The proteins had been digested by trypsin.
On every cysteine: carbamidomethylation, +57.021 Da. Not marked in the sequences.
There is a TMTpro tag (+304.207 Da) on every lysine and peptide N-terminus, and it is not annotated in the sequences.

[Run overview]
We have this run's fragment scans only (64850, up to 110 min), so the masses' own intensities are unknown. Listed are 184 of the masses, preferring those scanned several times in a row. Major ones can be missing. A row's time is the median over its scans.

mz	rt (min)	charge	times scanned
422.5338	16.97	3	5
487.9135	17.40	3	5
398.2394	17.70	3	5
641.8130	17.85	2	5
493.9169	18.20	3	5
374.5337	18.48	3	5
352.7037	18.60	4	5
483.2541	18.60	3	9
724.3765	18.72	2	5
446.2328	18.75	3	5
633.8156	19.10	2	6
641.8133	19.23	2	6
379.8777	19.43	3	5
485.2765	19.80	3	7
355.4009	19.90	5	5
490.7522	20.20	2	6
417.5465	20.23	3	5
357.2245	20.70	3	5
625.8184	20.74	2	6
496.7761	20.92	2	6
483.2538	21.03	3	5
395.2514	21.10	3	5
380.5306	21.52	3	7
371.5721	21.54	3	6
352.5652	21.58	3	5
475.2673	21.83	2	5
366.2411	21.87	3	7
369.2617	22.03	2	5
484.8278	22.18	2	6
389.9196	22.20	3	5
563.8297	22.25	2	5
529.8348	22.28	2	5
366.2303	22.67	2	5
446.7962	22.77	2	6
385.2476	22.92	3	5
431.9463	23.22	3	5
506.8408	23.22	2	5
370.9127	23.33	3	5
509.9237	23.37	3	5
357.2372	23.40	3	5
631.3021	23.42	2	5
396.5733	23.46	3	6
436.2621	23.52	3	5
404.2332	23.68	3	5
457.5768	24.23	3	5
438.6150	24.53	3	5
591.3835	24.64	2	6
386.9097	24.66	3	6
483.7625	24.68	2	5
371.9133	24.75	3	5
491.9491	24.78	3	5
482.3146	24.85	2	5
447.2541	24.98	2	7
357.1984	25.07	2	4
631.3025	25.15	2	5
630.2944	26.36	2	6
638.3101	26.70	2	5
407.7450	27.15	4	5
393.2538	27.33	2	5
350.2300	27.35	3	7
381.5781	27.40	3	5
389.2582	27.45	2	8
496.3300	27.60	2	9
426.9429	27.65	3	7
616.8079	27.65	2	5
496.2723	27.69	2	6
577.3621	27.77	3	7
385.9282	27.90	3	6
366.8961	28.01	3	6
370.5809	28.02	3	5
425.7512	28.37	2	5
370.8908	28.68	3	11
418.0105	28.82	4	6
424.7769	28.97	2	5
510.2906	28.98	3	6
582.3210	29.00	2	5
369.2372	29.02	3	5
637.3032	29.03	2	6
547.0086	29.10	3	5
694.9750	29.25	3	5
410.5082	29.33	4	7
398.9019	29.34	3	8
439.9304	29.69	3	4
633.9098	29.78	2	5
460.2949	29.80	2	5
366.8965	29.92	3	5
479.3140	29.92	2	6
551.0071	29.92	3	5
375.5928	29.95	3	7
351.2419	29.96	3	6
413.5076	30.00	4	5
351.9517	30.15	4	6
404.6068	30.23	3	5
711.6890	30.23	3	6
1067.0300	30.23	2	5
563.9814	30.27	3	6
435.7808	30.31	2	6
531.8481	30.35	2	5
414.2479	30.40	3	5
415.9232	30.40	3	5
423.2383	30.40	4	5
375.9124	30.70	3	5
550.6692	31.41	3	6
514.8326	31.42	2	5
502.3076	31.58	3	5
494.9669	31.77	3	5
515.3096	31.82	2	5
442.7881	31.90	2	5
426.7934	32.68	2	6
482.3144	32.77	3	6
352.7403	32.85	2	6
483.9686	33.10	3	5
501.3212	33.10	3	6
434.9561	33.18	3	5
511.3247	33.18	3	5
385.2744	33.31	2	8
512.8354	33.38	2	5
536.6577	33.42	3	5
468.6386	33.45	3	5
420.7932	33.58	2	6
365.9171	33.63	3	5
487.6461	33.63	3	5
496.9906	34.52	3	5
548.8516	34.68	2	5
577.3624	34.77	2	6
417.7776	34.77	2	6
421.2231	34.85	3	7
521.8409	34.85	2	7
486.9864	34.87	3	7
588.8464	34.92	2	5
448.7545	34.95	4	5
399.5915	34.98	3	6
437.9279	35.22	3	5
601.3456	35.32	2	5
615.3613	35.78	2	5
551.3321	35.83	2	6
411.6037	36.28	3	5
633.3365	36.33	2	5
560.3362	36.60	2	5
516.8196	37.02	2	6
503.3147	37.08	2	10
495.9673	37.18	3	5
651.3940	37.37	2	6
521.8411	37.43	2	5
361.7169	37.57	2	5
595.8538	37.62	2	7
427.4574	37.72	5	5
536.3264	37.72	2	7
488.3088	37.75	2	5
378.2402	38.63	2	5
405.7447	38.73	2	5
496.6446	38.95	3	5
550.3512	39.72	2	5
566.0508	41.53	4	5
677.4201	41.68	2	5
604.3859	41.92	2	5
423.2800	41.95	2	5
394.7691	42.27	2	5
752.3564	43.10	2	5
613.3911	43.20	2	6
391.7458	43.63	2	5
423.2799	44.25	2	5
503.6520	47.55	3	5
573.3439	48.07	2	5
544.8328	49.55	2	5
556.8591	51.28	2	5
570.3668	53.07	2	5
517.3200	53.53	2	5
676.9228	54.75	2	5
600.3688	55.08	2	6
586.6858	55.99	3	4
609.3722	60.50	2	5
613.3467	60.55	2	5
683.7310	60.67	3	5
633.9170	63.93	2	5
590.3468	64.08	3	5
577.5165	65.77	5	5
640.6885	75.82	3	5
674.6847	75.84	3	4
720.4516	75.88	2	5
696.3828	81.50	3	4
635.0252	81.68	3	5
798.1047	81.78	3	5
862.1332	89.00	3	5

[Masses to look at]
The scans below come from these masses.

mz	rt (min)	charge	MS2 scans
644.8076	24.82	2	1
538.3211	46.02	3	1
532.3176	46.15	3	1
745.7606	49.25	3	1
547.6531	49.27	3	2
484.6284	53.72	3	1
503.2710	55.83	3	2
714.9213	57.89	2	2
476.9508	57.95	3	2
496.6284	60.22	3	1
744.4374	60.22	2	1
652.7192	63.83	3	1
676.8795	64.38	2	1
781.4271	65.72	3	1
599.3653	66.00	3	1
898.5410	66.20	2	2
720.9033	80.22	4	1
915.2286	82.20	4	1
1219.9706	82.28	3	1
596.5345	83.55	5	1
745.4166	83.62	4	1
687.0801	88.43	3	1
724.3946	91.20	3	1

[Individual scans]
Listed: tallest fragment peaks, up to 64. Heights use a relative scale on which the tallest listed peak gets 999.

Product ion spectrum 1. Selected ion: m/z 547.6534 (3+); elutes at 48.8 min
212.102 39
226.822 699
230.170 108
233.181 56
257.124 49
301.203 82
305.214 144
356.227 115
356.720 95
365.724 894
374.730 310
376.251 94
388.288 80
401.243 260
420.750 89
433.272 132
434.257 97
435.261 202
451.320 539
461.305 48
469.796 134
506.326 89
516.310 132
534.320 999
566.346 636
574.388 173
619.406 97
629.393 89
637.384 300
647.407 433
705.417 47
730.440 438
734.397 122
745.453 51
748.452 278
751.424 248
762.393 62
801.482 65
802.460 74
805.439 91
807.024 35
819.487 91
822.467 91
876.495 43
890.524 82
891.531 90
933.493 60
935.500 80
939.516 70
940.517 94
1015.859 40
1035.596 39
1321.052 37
Best match: AGTITAANAS[+27.9949]K (confidence 90%)
Fragment assignments:
- 257.124: int(AAN)
- 305.214: cleaved tag
- 376.251: b1
- 433.272: b2
- 451.320: y1
- 506.326: a3
- 516.310: b3-H2O
- 534.320: b3
- 566.346: y2
- 619.406: a4
- 629.393: b4-H2O
- 637.384: y3
- 647.407: b4
- 730.440: b5-H2O
- 734.397: y4-NH3
- 748.452: b5
- 751.424: y4
- 801.482: b6-H2O
- 805.439: y5-NH3
- 819.487: b6
- 822.467: y5
- 890.524: b7
- 891.531: b7 isotope

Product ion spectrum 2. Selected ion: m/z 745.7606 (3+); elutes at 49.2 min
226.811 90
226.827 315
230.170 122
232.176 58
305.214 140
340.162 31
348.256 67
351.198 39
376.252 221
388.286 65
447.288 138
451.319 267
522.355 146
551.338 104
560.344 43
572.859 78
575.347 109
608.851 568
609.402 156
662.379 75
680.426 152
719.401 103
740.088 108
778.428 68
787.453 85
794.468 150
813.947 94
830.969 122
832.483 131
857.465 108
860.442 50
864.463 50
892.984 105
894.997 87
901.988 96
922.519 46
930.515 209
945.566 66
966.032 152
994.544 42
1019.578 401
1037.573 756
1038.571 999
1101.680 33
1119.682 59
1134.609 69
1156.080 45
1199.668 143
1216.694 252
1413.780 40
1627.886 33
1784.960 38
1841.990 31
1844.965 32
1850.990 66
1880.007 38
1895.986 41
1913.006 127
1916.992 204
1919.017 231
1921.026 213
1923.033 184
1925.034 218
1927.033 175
Best match: AAQSGLLRDPQNASAK (confidence 99%)
Fragment assignments:
- 305.214: cleaved tag
- 340.162: int(PQN)
- 348.256: a1
- 376.252: b1
- 447.288: b2
- 451.319: y1
- 522.355: y2
- 551.338: b8++
- 575.347: b3
- 608.851: b9++
- 662.379: b4
- 680.426: y4
- 719.401: b5
- 740.088: precursor-NH3+++
- 778.428: b12++
- 787.453: y12++
- 794.468: y5
- 813.947: b13++
- 830.969: y13++
- 832.483: b6
- 857.465: b14++
- 892.984: b15++
- 894.997: y14++
- 922.519: y6
- 930.515: y15++
- 945.566: b7
- 1019.578: y7
- 1101.680: b8
- 1134.609: y8
- 1199.668: b9-NH3
- 1216.694: b9
- 1784.960: b15

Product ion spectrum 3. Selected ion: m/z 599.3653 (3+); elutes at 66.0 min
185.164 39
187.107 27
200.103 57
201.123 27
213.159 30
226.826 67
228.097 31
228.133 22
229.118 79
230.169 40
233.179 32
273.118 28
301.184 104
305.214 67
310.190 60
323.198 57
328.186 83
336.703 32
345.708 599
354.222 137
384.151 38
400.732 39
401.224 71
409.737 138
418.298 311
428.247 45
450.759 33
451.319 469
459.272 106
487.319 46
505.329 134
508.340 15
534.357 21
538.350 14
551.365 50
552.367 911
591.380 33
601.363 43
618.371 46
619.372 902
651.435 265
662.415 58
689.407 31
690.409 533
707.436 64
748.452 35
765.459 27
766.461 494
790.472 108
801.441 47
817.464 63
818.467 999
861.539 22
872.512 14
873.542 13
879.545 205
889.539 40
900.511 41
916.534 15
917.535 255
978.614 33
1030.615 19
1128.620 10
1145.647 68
Best match: LSNAQVIDVTK (confidence 99%)
Fragment assignments:
- 185.164: int(VI-CO)
- 200.103: int(AQ)
- 201.123: int(VT)
- 213.159: int(VI)
- 228.133: int(QV)
- 229.118: int(ID)
- 273.118: int(SNA)
- 305.214: cleaved tag
- 328.186: int(VID)
- 418.298: b1
- 451.319: y1
- 487.319: b2-H2O
- 505.329: b2
- 534.357: y2-H2O
- 552.367: y2
- 591.380: a3
- 601.363: b3-H2O
- 619.372: b3
- 651.435: y3
- 662.415: a4
- 690.409: b4
- 748.452: y4-H2O
- 766.461: y4
- 790.472: a5
- 801.441: b5-NH3
- 818.467: b5
- 861.539: y5-H2O
- 879.545: y5
- 889.539: a6
- 900.511: b6-NH3
- 917.535: b6
- 978.614: y6
- 1030.615: b7
- 1128.620: b8-NH3
- 1145.647: b8

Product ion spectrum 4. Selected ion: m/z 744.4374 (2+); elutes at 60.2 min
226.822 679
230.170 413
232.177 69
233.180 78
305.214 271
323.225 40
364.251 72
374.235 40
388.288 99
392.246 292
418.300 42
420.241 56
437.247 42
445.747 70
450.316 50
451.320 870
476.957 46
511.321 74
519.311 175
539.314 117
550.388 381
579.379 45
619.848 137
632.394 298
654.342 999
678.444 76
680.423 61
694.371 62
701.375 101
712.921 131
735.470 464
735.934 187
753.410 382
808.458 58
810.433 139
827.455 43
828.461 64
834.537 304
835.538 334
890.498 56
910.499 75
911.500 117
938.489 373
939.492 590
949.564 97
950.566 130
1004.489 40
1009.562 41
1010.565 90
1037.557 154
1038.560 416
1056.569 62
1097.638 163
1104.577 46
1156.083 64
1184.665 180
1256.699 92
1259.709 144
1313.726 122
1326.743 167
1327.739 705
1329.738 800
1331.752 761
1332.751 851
Best match: SFDVGQVK (confidence 99%)
Fragment assignments:
- 305.214: cleaved tag
- 364.251: a1
- 392.246: b1
- 451.320: y1
- 511.321: a2
- 539.314: b2
- 550.388: y2
- 654.342: b3
- 678.444: y3
- 735.470: y4
- 753.410: b4
- 810.433: b5
- 834.537: y5
- 910.499: a6
- 938.489: b6
- 949.564: y6
- 1009.562: a7
- 1037.557: b7

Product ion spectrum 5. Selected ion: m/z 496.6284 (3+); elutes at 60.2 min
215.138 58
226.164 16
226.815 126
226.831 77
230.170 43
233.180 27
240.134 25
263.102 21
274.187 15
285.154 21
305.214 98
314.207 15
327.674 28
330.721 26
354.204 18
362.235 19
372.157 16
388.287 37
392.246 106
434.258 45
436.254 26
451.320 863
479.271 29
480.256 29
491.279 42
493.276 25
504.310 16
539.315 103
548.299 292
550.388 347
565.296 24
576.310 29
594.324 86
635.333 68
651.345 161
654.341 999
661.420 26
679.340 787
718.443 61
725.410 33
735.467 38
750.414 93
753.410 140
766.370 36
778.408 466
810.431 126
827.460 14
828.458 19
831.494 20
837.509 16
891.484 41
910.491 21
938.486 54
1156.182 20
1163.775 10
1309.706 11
The same neutral mass as scan 4, at another charge and at about the same time. The peaks in common include that scan's b2, b3, b4, b5, b6, y1, y2 and y4.
Best match: SFDVGQVK (confidence 99%)
Fragment assignments:
- 226.164: y1++
- 263.102: int(FD)
- 285.154: int(VGQ)
- 305.214: cleaved tag
- 392.246: b1
- 451.320: y1
- 539.315: b2
- 550.388: y2
- 654.341: b3
- 661.420: y3-NH3
- 718.443: y4-NH3
- 725.410: a4
- 735.467: y4
- 753.410: b4
- 810.431: b5
- 910.491: a6
- 938.486: b6

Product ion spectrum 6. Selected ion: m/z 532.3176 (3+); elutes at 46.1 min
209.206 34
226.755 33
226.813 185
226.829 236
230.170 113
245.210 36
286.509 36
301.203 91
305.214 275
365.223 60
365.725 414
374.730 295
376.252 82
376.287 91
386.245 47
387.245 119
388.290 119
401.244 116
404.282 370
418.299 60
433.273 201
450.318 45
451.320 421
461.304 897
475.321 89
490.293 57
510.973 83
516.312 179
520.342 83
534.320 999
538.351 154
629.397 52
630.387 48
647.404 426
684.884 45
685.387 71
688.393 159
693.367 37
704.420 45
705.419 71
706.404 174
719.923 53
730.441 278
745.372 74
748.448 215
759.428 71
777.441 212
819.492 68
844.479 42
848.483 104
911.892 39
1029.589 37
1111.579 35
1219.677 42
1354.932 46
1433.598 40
Best match: AGTITAANAS[-18.0106]K (confidence 30%) or AGTIT[-18.0106]AANASK (confidence 10%)
Same sequence; the site is what is uncertain.
Fragment assignments, taking the likeliest candidate:
- 305.214: cleaved tag
- 376.252: b1
- 433.273: b2
- 451.320: y1
- 516.312: b3-H2O
- 520.342: y2
- 534.320: b3
- 629.397: b4-H2O
- 647.404: b4
- 688.393: y4-NH3
- 705.419: y4
- 730.441: b5-H2O
- 748.448: b5
- 759.428: y5-NH3
- 819.492: b6

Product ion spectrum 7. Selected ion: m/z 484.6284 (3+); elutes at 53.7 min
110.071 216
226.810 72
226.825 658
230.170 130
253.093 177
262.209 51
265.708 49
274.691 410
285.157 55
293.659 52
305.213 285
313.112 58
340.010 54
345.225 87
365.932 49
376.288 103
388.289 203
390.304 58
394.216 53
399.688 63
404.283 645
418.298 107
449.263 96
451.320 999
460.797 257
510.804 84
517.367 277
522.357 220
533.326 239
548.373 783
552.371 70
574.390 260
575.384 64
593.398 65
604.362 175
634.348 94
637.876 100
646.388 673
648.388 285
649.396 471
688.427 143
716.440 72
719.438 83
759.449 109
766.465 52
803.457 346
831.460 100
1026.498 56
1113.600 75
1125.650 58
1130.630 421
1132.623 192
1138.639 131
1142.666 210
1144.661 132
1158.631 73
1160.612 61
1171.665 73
Best match: VLGNDTPK (confidence 99%)
Fragment assignments:
- 274.691: y2++
- 285.157: int(LGN)
- 305.213: cleaved tag
- 376.288: a1
- 404.283: b1
- 451.320: y1
- 517.367: b2
- 548.373: y2
- 574.390: b3
- 688.427: b4
- 803.457: b5

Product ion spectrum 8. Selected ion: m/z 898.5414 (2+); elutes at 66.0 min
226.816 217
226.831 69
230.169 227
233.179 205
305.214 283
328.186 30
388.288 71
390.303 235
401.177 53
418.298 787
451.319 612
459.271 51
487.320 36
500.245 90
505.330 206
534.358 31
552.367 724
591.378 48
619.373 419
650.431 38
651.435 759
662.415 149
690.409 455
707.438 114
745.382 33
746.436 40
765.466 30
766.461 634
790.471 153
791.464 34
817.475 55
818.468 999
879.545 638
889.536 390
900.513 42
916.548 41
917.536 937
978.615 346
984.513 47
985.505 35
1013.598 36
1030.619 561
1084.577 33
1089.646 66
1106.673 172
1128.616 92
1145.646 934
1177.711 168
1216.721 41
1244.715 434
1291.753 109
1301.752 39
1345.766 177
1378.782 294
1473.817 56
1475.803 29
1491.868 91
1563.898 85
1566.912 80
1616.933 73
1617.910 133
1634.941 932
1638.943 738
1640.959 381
The same neutral mass as scan 3, at another charge and at about the same time. Shared peaks include scan 3's b7, b8, y1, y2, y3, y4, y5 and y6.
Best match: LSNAQVIDVTK (confidence 99%)
Fragment assignments:
- 305.214: cleaved tag
- 328.186: int(VID)
- 390.303: a1
- 401.177: int(SNAQ)
- 418.298: b1
- 451.319: y1
- 487.320: b2-H2O
- 505.330: b2
- 534.358: y2-H2O
- 552.367: y2
- 591.378: a3
- 619.373: b3
- 651.435: y3
- 662.415: a4
- 690.409: b4
- 766.461: y4
- 790.471: a5
- 818.468: b5
- 879.545: y5
- 889.536: precursor-H2O++
- 900.513: b6-NH3
- 917.536: b6
- 978.615: y6
- 1013.598: b7-NH3
- 1030.619: b7
- 1089.646: y7-NH3
- 1106.673: y7
- 1128.616: b8-NH3
- 1145.646: b8
- 1177.711: y8
- 1216.721: a9
- 1244.715: b9
- 1291.753: y9
- 1345.766: b10
- 1378.782: y10

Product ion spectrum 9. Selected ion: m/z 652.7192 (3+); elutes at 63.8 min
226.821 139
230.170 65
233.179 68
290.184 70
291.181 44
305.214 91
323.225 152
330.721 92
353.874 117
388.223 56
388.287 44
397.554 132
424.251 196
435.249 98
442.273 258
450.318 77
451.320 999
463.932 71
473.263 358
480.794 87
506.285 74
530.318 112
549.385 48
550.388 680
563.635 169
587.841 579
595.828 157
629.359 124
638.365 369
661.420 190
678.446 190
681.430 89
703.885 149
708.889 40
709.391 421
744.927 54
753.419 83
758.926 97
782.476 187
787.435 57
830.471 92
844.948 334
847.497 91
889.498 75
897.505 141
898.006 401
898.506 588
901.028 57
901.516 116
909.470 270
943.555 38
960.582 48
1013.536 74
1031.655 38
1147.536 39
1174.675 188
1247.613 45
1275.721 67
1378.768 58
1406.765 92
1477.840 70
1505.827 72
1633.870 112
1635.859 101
Best match: VRGTEIVDTMVK (confidence 99%)
Fragment assignments:
- 305.214: cleaved tag
- 424.251: b5++
- 451.320: y1
- 480.794: b6++
- 550.388: y2
- 587.841: b8++
- 629.359: b9-H2O++
- 638.365: b9++
- 681.430: y3
- 703.885: b10++
- 753.419: b11++
- 782.476: y4
- 830.471: b5-NH3
- 847.497: b5
- 897.505: y5
- 943.555: b6-NH3
- 960.582: b6
- 1174.675: b8
- 1275.721: b9
- 1378.768: y10-H2O
- 1406.765: b10
- 1477.840: a11
- 1505.827: b11

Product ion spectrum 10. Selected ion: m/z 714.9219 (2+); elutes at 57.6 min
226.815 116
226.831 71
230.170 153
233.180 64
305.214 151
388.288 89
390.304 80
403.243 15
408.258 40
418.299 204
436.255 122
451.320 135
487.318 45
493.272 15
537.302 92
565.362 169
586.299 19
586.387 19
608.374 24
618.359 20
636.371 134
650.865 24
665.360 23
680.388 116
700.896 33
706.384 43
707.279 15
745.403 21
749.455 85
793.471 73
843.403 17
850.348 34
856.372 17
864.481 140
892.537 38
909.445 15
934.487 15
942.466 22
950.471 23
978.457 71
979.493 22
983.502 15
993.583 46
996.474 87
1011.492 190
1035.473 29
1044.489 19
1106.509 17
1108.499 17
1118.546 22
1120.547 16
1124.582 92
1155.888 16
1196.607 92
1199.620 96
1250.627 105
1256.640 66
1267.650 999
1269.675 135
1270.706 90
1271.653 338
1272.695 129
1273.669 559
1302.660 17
Best match: MTVIDNK (confidence 99%)
Fragment assignments:
- 305.214: cleaved tag
- 408.258: a1
- 436.255: b1
- 451.320: y1
- 537.302: b2
- 565.362: y2
- 608.374: a3
- 618.359: b3-H2O
- 636.371: b3
- 680.388: y3
- 749.455: b4
- 793.471: y4
- 864.481: b5
- 892.537: y5
- 993.583: y6

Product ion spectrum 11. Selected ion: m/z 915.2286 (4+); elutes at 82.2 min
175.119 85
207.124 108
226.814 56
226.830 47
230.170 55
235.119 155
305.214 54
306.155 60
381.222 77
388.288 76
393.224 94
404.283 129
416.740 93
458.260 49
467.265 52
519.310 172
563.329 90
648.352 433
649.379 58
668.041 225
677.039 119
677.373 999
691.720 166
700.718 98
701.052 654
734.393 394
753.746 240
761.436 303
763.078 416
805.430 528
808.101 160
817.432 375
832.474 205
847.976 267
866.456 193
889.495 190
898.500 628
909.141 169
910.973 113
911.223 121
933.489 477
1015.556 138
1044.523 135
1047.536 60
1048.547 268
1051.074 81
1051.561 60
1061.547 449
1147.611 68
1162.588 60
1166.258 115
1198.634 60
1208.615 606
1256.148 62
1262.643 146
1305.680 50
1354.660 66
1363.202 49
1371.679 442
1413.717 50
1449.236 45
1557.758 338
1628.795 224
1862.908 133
Best match: VDEIATDVDKTPHAWYFQQAGNGIFAR (confidence 99%)
Fragment assignments:
- 175.119: y1
- 207.124: int(PH-CO)
- 235.119: int(PH)
- 305.214: cleaved tag
- 306.155: int(PHA)
- 393.224: y3
- 404.283: b1
- 519.310: b2
- 563.329: y5
- 648.352: b3
- 649.379: int(DKT)
- 677.373: y6
- 701.052: b14+++
- 734.393: y7
- 761.436: b4
- 763.078: b15+++
- 805.430: y8
- 817.432: b16+++
- 832.474: b5
- 847.976: b10++
- 866.456: b17+++
- 889.495: b11-H2O++
- 898.500: b11++
- 909.141: b18+++
- 910.973: precursor-NH3++++
- 911.223: precursor-NH3++++ isotope
- 933.489: y9
- 1015.556: b13++
- 1044.523: y10-NH3
- 1048.547: b7
- 1051.074: b14++
- 1061.547: y10
- 1147.611: b8
- 1198.634: y18++
- 1208.615: y11
- 1256.148: y19++
- 1262.643: b9
- 1305.680: y20++
- 1354.660: y12-NH3
- 1363.202: b18++
- 1371.679: y12
- 1413.717: y22++
- 1449.236: y23++
- 1557.758: y13
- 1628.795: y14
- 1862.908: y16

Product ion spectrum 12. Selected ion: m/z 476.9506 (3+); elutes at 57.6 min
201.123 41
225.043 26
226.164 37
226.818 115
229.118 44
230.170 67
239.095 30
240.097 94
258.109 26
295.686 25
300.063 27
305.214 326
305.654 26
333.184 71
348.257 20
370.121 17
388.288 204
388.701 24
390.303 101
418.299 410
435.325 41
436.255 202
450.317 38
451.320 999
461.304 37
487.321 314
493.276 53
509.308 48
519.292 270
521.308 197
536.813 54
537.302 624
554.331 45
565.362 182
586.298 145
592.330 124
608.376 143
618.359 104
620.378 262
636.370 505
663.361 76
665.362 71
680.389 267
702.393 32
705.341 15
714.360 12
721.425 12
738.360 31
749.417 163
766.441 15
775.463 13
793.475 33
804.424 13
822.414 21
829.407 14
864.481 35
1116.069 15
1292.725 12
Same neutral mass as scan 10, in a different charge state and at about the same time. The peaks in common include scan 10's b1, b2, b3, b5, y1, y2, y3 and y4.
Best match: MTVIDNK (confidence 99%)
Fragment assignments:
- 201.123: int(TV)
- 226.164: y1++
- 229.118: int(ID)
- 305.214: cleaved tag
- 436.255: b1
- 451.320: y1
- 509.308: a2
- 519.292: b2-H2O
- 537.302: b2
- 565.362: y2
- 608.376: a3
- 618.359: b3-H2O
- 636.370: b3
- 663.361: y3-NH3
- 680.389: y3
- 775.463: y4-H2O
- 793.475: y4
- 864.481: b5

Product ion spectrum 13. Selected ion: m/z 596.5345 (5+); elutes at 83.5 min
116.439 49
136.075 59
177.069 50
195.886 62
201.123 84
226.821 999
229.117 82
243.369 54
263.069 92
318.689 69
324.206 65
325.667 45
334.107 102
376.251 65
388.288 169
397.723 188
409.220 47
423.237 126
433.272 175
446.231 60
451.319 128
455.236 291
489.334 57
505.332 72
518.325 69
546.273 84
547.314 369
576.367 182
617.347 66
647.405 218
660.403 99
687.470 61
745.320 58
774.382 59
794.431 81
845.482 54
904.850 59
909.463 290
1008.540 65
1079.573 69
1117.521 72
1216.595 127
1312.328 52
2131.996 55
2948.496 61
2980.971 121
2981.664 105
Best match: QNLLDIESLKVDDLDIHAYR (confidence 90%)
Fragment assignments:
- 136.075: immonium Y
- 409.220: y3
- 433.272: b1
- 546.273: y4
- 547.314: b2
- 660.403: b3
- 774.382: y6
- 1117.521: y9
- 1216.595: y10

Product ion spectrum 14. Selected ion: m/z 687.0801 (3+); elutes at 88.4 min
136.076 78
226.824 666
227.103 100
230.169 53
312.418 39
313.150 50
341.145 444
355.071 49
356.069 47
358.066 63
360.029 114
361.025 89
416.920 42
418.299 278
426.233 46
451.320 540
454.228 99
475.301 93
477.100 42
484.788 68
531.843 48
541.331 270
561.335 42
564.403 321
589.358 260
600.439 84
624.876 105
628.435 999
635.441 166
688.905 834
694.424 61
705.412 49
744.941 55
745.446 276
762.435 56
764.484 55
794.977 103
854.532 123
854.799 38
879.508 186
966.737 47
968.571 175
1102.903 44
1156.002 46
Best match: LPIPENLVDEAIK (confidence 99%)
Fragment assignments:
- 341.145: int(PEN)
- 418.299: b1
- 451.320: y1
- 454.228: int(IPEN)
- 564.403: y2
- 600.439: a3
- 628.435: b3
- 635.441: y3
- 764.484: y4
- 854.532: b5
- 879.508: y5
- 968.571: b6

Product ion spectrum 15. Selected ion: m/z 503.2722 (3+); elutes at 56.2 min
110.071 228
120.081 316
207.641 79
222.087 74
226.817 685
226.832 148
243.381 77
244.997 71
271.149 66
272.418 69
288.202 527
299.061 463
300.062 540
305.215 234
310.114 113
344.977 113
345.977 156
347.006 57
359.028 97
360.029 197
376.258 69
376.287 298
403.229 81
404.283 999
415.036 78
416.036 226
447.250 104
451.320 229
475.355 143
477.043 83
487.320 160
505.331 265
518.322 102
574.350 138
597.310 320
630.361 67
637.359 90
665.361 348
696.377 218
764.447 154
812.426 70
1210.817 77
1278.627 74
Best match: VTCFVGHDIR (confidence 99%)
Fragment assignments:
- 110.071: immonium H
- 120.081: immonium F
- 288.202: y2
- 305.215: cleaved tag
- 310.114: int(GHD)
- 376.287: a1
- 403.229: y3
- 404.283: b1
- 487.320: b2-H2O
- 505.331: b2
- 597.310: y5
- 665.361: b3
- 696.377: y6
- 812.426: b4

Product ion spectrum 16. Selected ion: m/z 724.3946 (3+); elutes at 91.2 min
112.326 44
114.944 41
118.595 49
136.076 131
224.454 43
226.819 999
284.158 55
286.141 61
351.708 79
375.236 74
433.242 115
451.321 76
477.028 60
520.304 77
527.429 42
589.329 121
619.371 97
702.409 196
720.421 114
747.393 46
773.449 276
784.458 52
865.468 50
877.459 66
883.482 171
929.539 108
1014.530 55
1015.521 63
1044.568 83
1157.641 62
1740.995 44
Best match: NTVTYMLDGVAIVDSIR (confidence 99%)
Fragment assignments:
- 136.076: immonium Y
- 286.141: int(LDG)
- 351.708: y6++
- 375.236: y3
- 520.304: b2
- 589.329: y5
- 619.371: b3
- 702.409: y6
- 720.421: b4
- 773.449: y7
- 865.468: b5-H2O
- 883.482: b5
- 929.539: y9
- 1014.530: b6
- 1044.568: y10
- 1157.641: y11

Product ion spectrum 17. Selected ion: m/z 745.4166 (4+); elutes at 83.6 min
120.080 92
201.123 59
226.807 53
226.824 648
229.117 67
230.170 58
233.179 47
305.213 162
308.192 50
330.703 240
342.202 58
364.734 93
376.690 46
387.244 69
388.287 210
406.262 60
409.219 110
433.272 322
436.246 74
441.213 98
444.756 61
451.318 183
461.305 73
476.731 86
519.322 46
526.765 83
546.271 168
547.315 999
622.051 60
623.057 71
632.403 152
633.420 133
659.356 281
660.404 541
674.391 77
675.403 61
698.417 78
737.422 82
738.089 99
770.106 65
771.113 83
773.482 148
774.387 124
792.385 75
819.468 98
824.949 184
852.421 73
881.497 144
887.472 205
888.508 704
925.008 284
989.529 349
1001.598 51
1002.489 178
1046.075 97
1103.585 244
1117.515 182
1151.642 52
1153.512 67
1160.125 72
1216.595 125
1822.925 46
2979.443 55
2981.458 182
The same neutral mass as scan 13, in a different charge state and at about the same time. Shared peaks include that scan's b1, b2, b3, y3, y4, y6, y9 and y10.
Best match: QNLLDIESLKVDDLDIHAYR (confidence 99%)
Fragment assignments:
- 201.123: int(SL)
- 229.117: int(LD)
- 305.213: cleaved tag
- 342.202: int(LLD)
- 409.219: y3
- 433.272: b1
- 519.322: a2
- 546.271: y4
- 547.315: b2
- 632.403: a3
- 633.420: int(SLK)
- 659.356: y5
- 660.404: b3
- 773.482: b4
- 774.387: y6
- 824.949: y11++
- 881.497: y12++
- 887.472: y7
- 888.508: b5
- 925.008: y13++
- 989.529: y14++
- 1001.598: b6
- 1002.489: y8
- 1046.075: y15++
- 1103.585: y16++
- 1117.515: y9
- 1151.642: b15-H2O++
- 1160.125: y17++
- 1216.595: y10

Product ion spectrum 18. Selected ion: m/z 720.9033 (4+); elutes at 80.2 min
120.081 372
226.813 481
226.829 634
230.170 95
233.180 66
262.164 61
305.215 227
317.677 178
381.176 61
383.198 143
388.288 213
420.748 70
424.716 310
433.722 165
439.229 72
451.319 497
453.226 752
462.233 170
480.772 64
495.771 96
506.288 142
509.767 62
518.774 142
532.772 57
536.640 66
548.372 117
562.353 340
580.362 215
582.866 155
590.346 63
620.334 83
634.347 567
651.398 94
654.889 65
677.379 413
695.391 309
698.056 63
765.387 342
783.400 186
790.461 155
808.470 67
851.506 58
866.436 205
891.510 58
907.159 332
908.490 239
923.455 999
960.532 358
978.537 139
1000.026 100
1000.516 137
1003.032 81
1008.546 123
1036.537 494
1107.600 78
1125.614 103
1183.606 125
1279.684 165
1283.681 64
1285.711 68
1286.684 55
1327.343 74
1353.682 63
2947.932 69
Best match: none found

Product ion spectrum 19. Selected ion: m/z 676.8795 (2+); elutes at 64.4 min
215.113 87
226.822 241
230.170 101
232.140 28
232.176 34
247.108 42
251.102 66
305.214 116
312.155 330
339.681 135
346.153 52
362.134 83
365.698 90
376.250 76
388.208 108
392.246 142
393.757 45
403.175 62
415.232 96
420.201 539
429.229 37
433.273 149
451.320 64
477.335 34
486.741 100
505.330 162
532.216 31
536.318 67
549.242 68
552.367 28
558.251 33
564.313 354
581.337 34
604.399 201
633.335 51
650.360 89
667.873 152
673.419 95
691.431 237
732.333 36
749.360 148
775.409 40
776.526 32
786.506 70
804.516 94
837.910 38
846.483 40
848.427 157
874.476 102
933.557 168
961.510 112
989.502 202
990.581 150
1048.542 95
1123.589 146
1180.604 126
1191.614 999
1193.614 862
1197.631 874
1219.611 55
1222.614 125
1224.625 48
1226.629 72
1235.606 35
Best match: SIVSIEGMGR (confidence 99%)
Fragment assignments:
- 215.113: y2-NH3
- 232.140: y2
- 305.214: cleaved tag
- 346.153: y3-NH3
- 392.246: b1
- 403.175: y4-NH3
- 420.201: y4
- 477.335: a2
- 505.330: b2
- 532.216: y5-NH3
- 549.242: y5
- 604.399: b3
- 667.873: precursor-H2O++
- 673.419: b4-H2O
- 691.431: b4
- 732.333: y7-NH3
- 749.360: y7
- 786.506: b5-H2O
- 804.516: b5
- 848.427: y8
- 933.557: b6
- 961.510: y9
- 990.581: b7

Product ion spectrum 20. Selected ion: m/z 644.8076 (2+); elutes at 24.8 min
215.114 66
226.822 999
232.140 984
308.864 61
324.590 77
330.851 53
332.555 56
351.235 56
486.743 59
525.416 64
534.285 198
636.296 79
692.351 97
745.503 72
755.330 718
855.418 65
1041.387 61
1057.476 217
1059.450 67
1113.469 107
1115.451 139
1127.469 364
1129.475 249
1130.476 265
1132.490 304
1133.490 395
Best match: NDGTYSDGR (confidence 98%)
Fragment assignments:
- 215.114: y2-NH3
- 232.140: y2
- 534.285: b2
- 636.296: precursor-NH3++
- 692.351: b4
- 755.330: y7
- 855.418: b5
- 1057.476: b7

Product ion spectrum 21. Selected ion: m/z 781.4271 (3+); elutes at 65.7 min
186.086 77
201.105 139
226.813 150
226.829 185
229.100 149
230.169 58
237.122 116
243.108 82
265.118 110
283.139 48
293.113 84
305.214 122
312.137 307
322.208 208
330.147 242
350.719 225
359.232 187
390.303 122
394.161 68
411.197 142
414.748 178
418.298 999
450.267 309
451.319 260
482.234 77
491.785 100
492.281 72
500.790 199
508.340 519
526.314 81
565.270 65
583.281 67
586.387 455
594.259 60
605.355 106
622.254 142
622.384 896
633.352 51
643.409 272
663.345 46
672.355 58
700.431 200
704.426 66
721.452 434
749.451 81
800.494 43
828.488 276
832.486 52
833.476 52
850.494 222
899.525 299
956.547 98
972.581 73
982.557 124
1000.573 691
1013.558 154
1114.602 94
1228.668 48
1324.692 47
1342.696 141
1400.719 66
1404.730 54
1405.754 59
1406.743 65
Best match: LPAGGQATPMTYEVNGK (confidence 99%)
Fragment assignments:
- 186.086: int(GQ)
- 201.105: int(PM-CO)
- 229.100: int(PM)
- 237.122: int(TY-CO)
- 243.108: int(GGQ)
- 265.118: int(TY)
- 283.139: int(PAGG)
- 293.113: int(YE)
- 305.214: cleaved tag
- 312.137: int(TPM-H2O)
- 330.147: int(TPM)
- 390.303: a1
- 394.161: int(TYE)
- 411.197: int(PAGGQ)
- 418.298: b1
- 451.319: y1
- 482.234: int(PAGGQA)
- 508.340: y2
- 586.387: b3
- 605.355: y3-NH3
- 622.254: int(PMTYE)
- 622.384: y3
- 643.409: b4
- 663.345: y9-NH3++
- 700.431: b5
- 704.426: y4-NH3
- 721.452: y4
- 800.494: a6
- 828.488: b6
- 832.486: y5-H2O
- 850.494: y5
- 899.525: b7
- 972.581: a8
- 982.557: b8-H2O
- 1000.573: b8
- 1013.558: y6
- 1114.602: y7
- 1228.668: b10
- 1324.692: y9-H2O
- 1342.696: y9

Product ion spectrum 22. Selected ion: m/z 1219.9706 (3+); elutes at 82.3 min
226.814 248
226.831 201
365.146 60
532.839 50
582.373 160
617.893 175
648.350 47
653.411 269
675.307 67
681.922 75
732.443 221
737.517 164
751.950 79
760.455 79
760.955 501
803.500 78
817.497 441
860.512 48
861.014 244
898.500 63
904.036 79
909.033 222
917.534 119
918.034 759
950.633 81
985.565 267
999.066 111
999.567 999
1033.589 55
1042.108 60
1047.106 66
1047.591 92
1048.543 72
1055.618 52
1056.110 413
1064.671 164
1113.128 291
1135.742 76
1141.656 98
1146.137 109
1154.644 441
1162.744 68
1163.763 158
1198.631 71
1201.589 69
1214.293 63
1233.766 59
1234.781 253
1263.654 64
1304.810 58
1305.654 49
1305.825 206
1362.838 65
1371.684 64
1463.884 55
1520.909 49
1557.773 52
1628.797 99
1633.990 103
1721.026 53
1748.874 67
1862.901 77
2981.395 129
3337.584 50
The same neutral mass as scan 11, at another charge and at about the same time. Recurring here: that scan's b3, b7, b11++, y12, y13, y14, y16 and y18++.
Best match: VDEIATDVDKTPHAWYFQQAGNGIFAR (confidence 90%)
Fragment assignments:
- 648.350: b3
- 898.500: b11++
- 1048.543: b7
- 1198.631: y18++
- 1214.293: precursor-NH3+++
- 1371.684: y12
- 1557.773: y13
- 1628.797: y14
- 1862.901: y16

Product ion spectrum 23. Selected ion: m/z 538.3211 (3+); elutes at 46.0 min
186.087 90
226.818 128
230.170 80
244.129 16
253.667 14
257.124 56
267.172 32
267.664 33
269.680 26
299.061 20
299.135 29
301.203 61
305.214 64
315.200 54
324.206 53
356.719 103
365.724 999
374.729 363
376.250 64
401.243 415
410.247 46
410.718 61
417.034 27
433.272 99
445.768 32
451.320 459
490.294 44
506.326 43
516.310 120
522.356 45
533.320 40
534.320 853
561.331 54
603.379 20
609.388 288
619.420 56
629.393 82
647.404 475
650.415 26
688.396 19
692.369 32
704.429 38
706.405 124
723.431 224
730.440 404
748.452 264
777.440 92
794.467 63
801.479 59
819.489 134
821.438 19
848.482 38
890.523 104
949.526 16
Compared with scan 1, this peptide measures about 28.00 Da lighter. The peaks in common include scan 1's b1, b2, b3, b4, b5, b6, b7 and y1. Moved by the same mass: that scan's y3 to 609.388, y4 to 723.431, y5 to 794.467.
Best match: AGTITAANASK (confidence 99%)
Fragment assignments:
- 186.087: int(AN)
- 244.129: int(TAA)
- 257.124: int(AAN)
- 269.680: y2++
- 305.214: cleaved tag
- 376.250: b1
- 433.272: b2
- 451.320: y1
- 506.326: a3
- 516.310: b3-H2O
- 534.320: b3
- 609.388: y3
- 629.393: b4-H2O
- 647.404: b4
- 706.405: y4-NH3
- 723.431: y4
- 730.440: b5-H2O
- 748.452: b5
- 777.440: y5-NH3
- 794.467: y5
- 801.479: b6-H2O
- 819.489: b6
- 848.482: y6-NH3
- 890.523: b7
- 949.526: y7-NH3

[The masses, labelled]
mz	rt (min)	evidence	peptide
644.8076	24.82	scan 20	NDGTYSDGR
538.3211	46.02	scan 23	AGTITAANASK
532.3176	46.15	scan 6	AGTITAANAS[-18.0106]K (only a guess)
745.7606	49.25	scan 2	AAQSGLLRDPQNASAK
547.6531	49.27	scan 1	AGTITAANAS[+27.9949]K
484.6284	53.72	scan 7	VLGNDTPK
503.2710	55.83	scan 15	VTCFVGHDIR
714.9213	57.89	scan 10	MTVIDNK
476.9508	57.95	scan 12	MTVIDNK
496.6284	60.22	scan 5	SFDVGQVK
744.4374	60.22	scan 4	SFDVGQVK
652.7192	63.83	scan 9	VRGTEIVDTMVK
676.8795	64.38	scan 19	SIVSIEGMGR
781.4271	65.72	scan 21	LPAGGQATPMTYEVNGK
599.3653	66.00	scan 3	LSNAQVIDVTK
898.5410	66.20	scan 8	LSNAQVIDVTK
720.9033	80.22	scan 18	unlabelled
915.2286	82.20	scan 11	VDEIATDVDKTPHAWYFQQAGNGIFAR
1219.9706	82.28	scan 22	VDEIATDVDKTPHAWYFQQAGNGIFAR
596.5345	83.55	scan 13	QNLLDIESLKVDDLDIHAYR
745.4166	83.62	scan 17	QNLLDIESLKVDDLDIHAYR
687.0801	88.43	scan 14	LPIPENLVDEAIK
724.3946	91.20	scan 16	NTVTYMLDGVAIVDSIR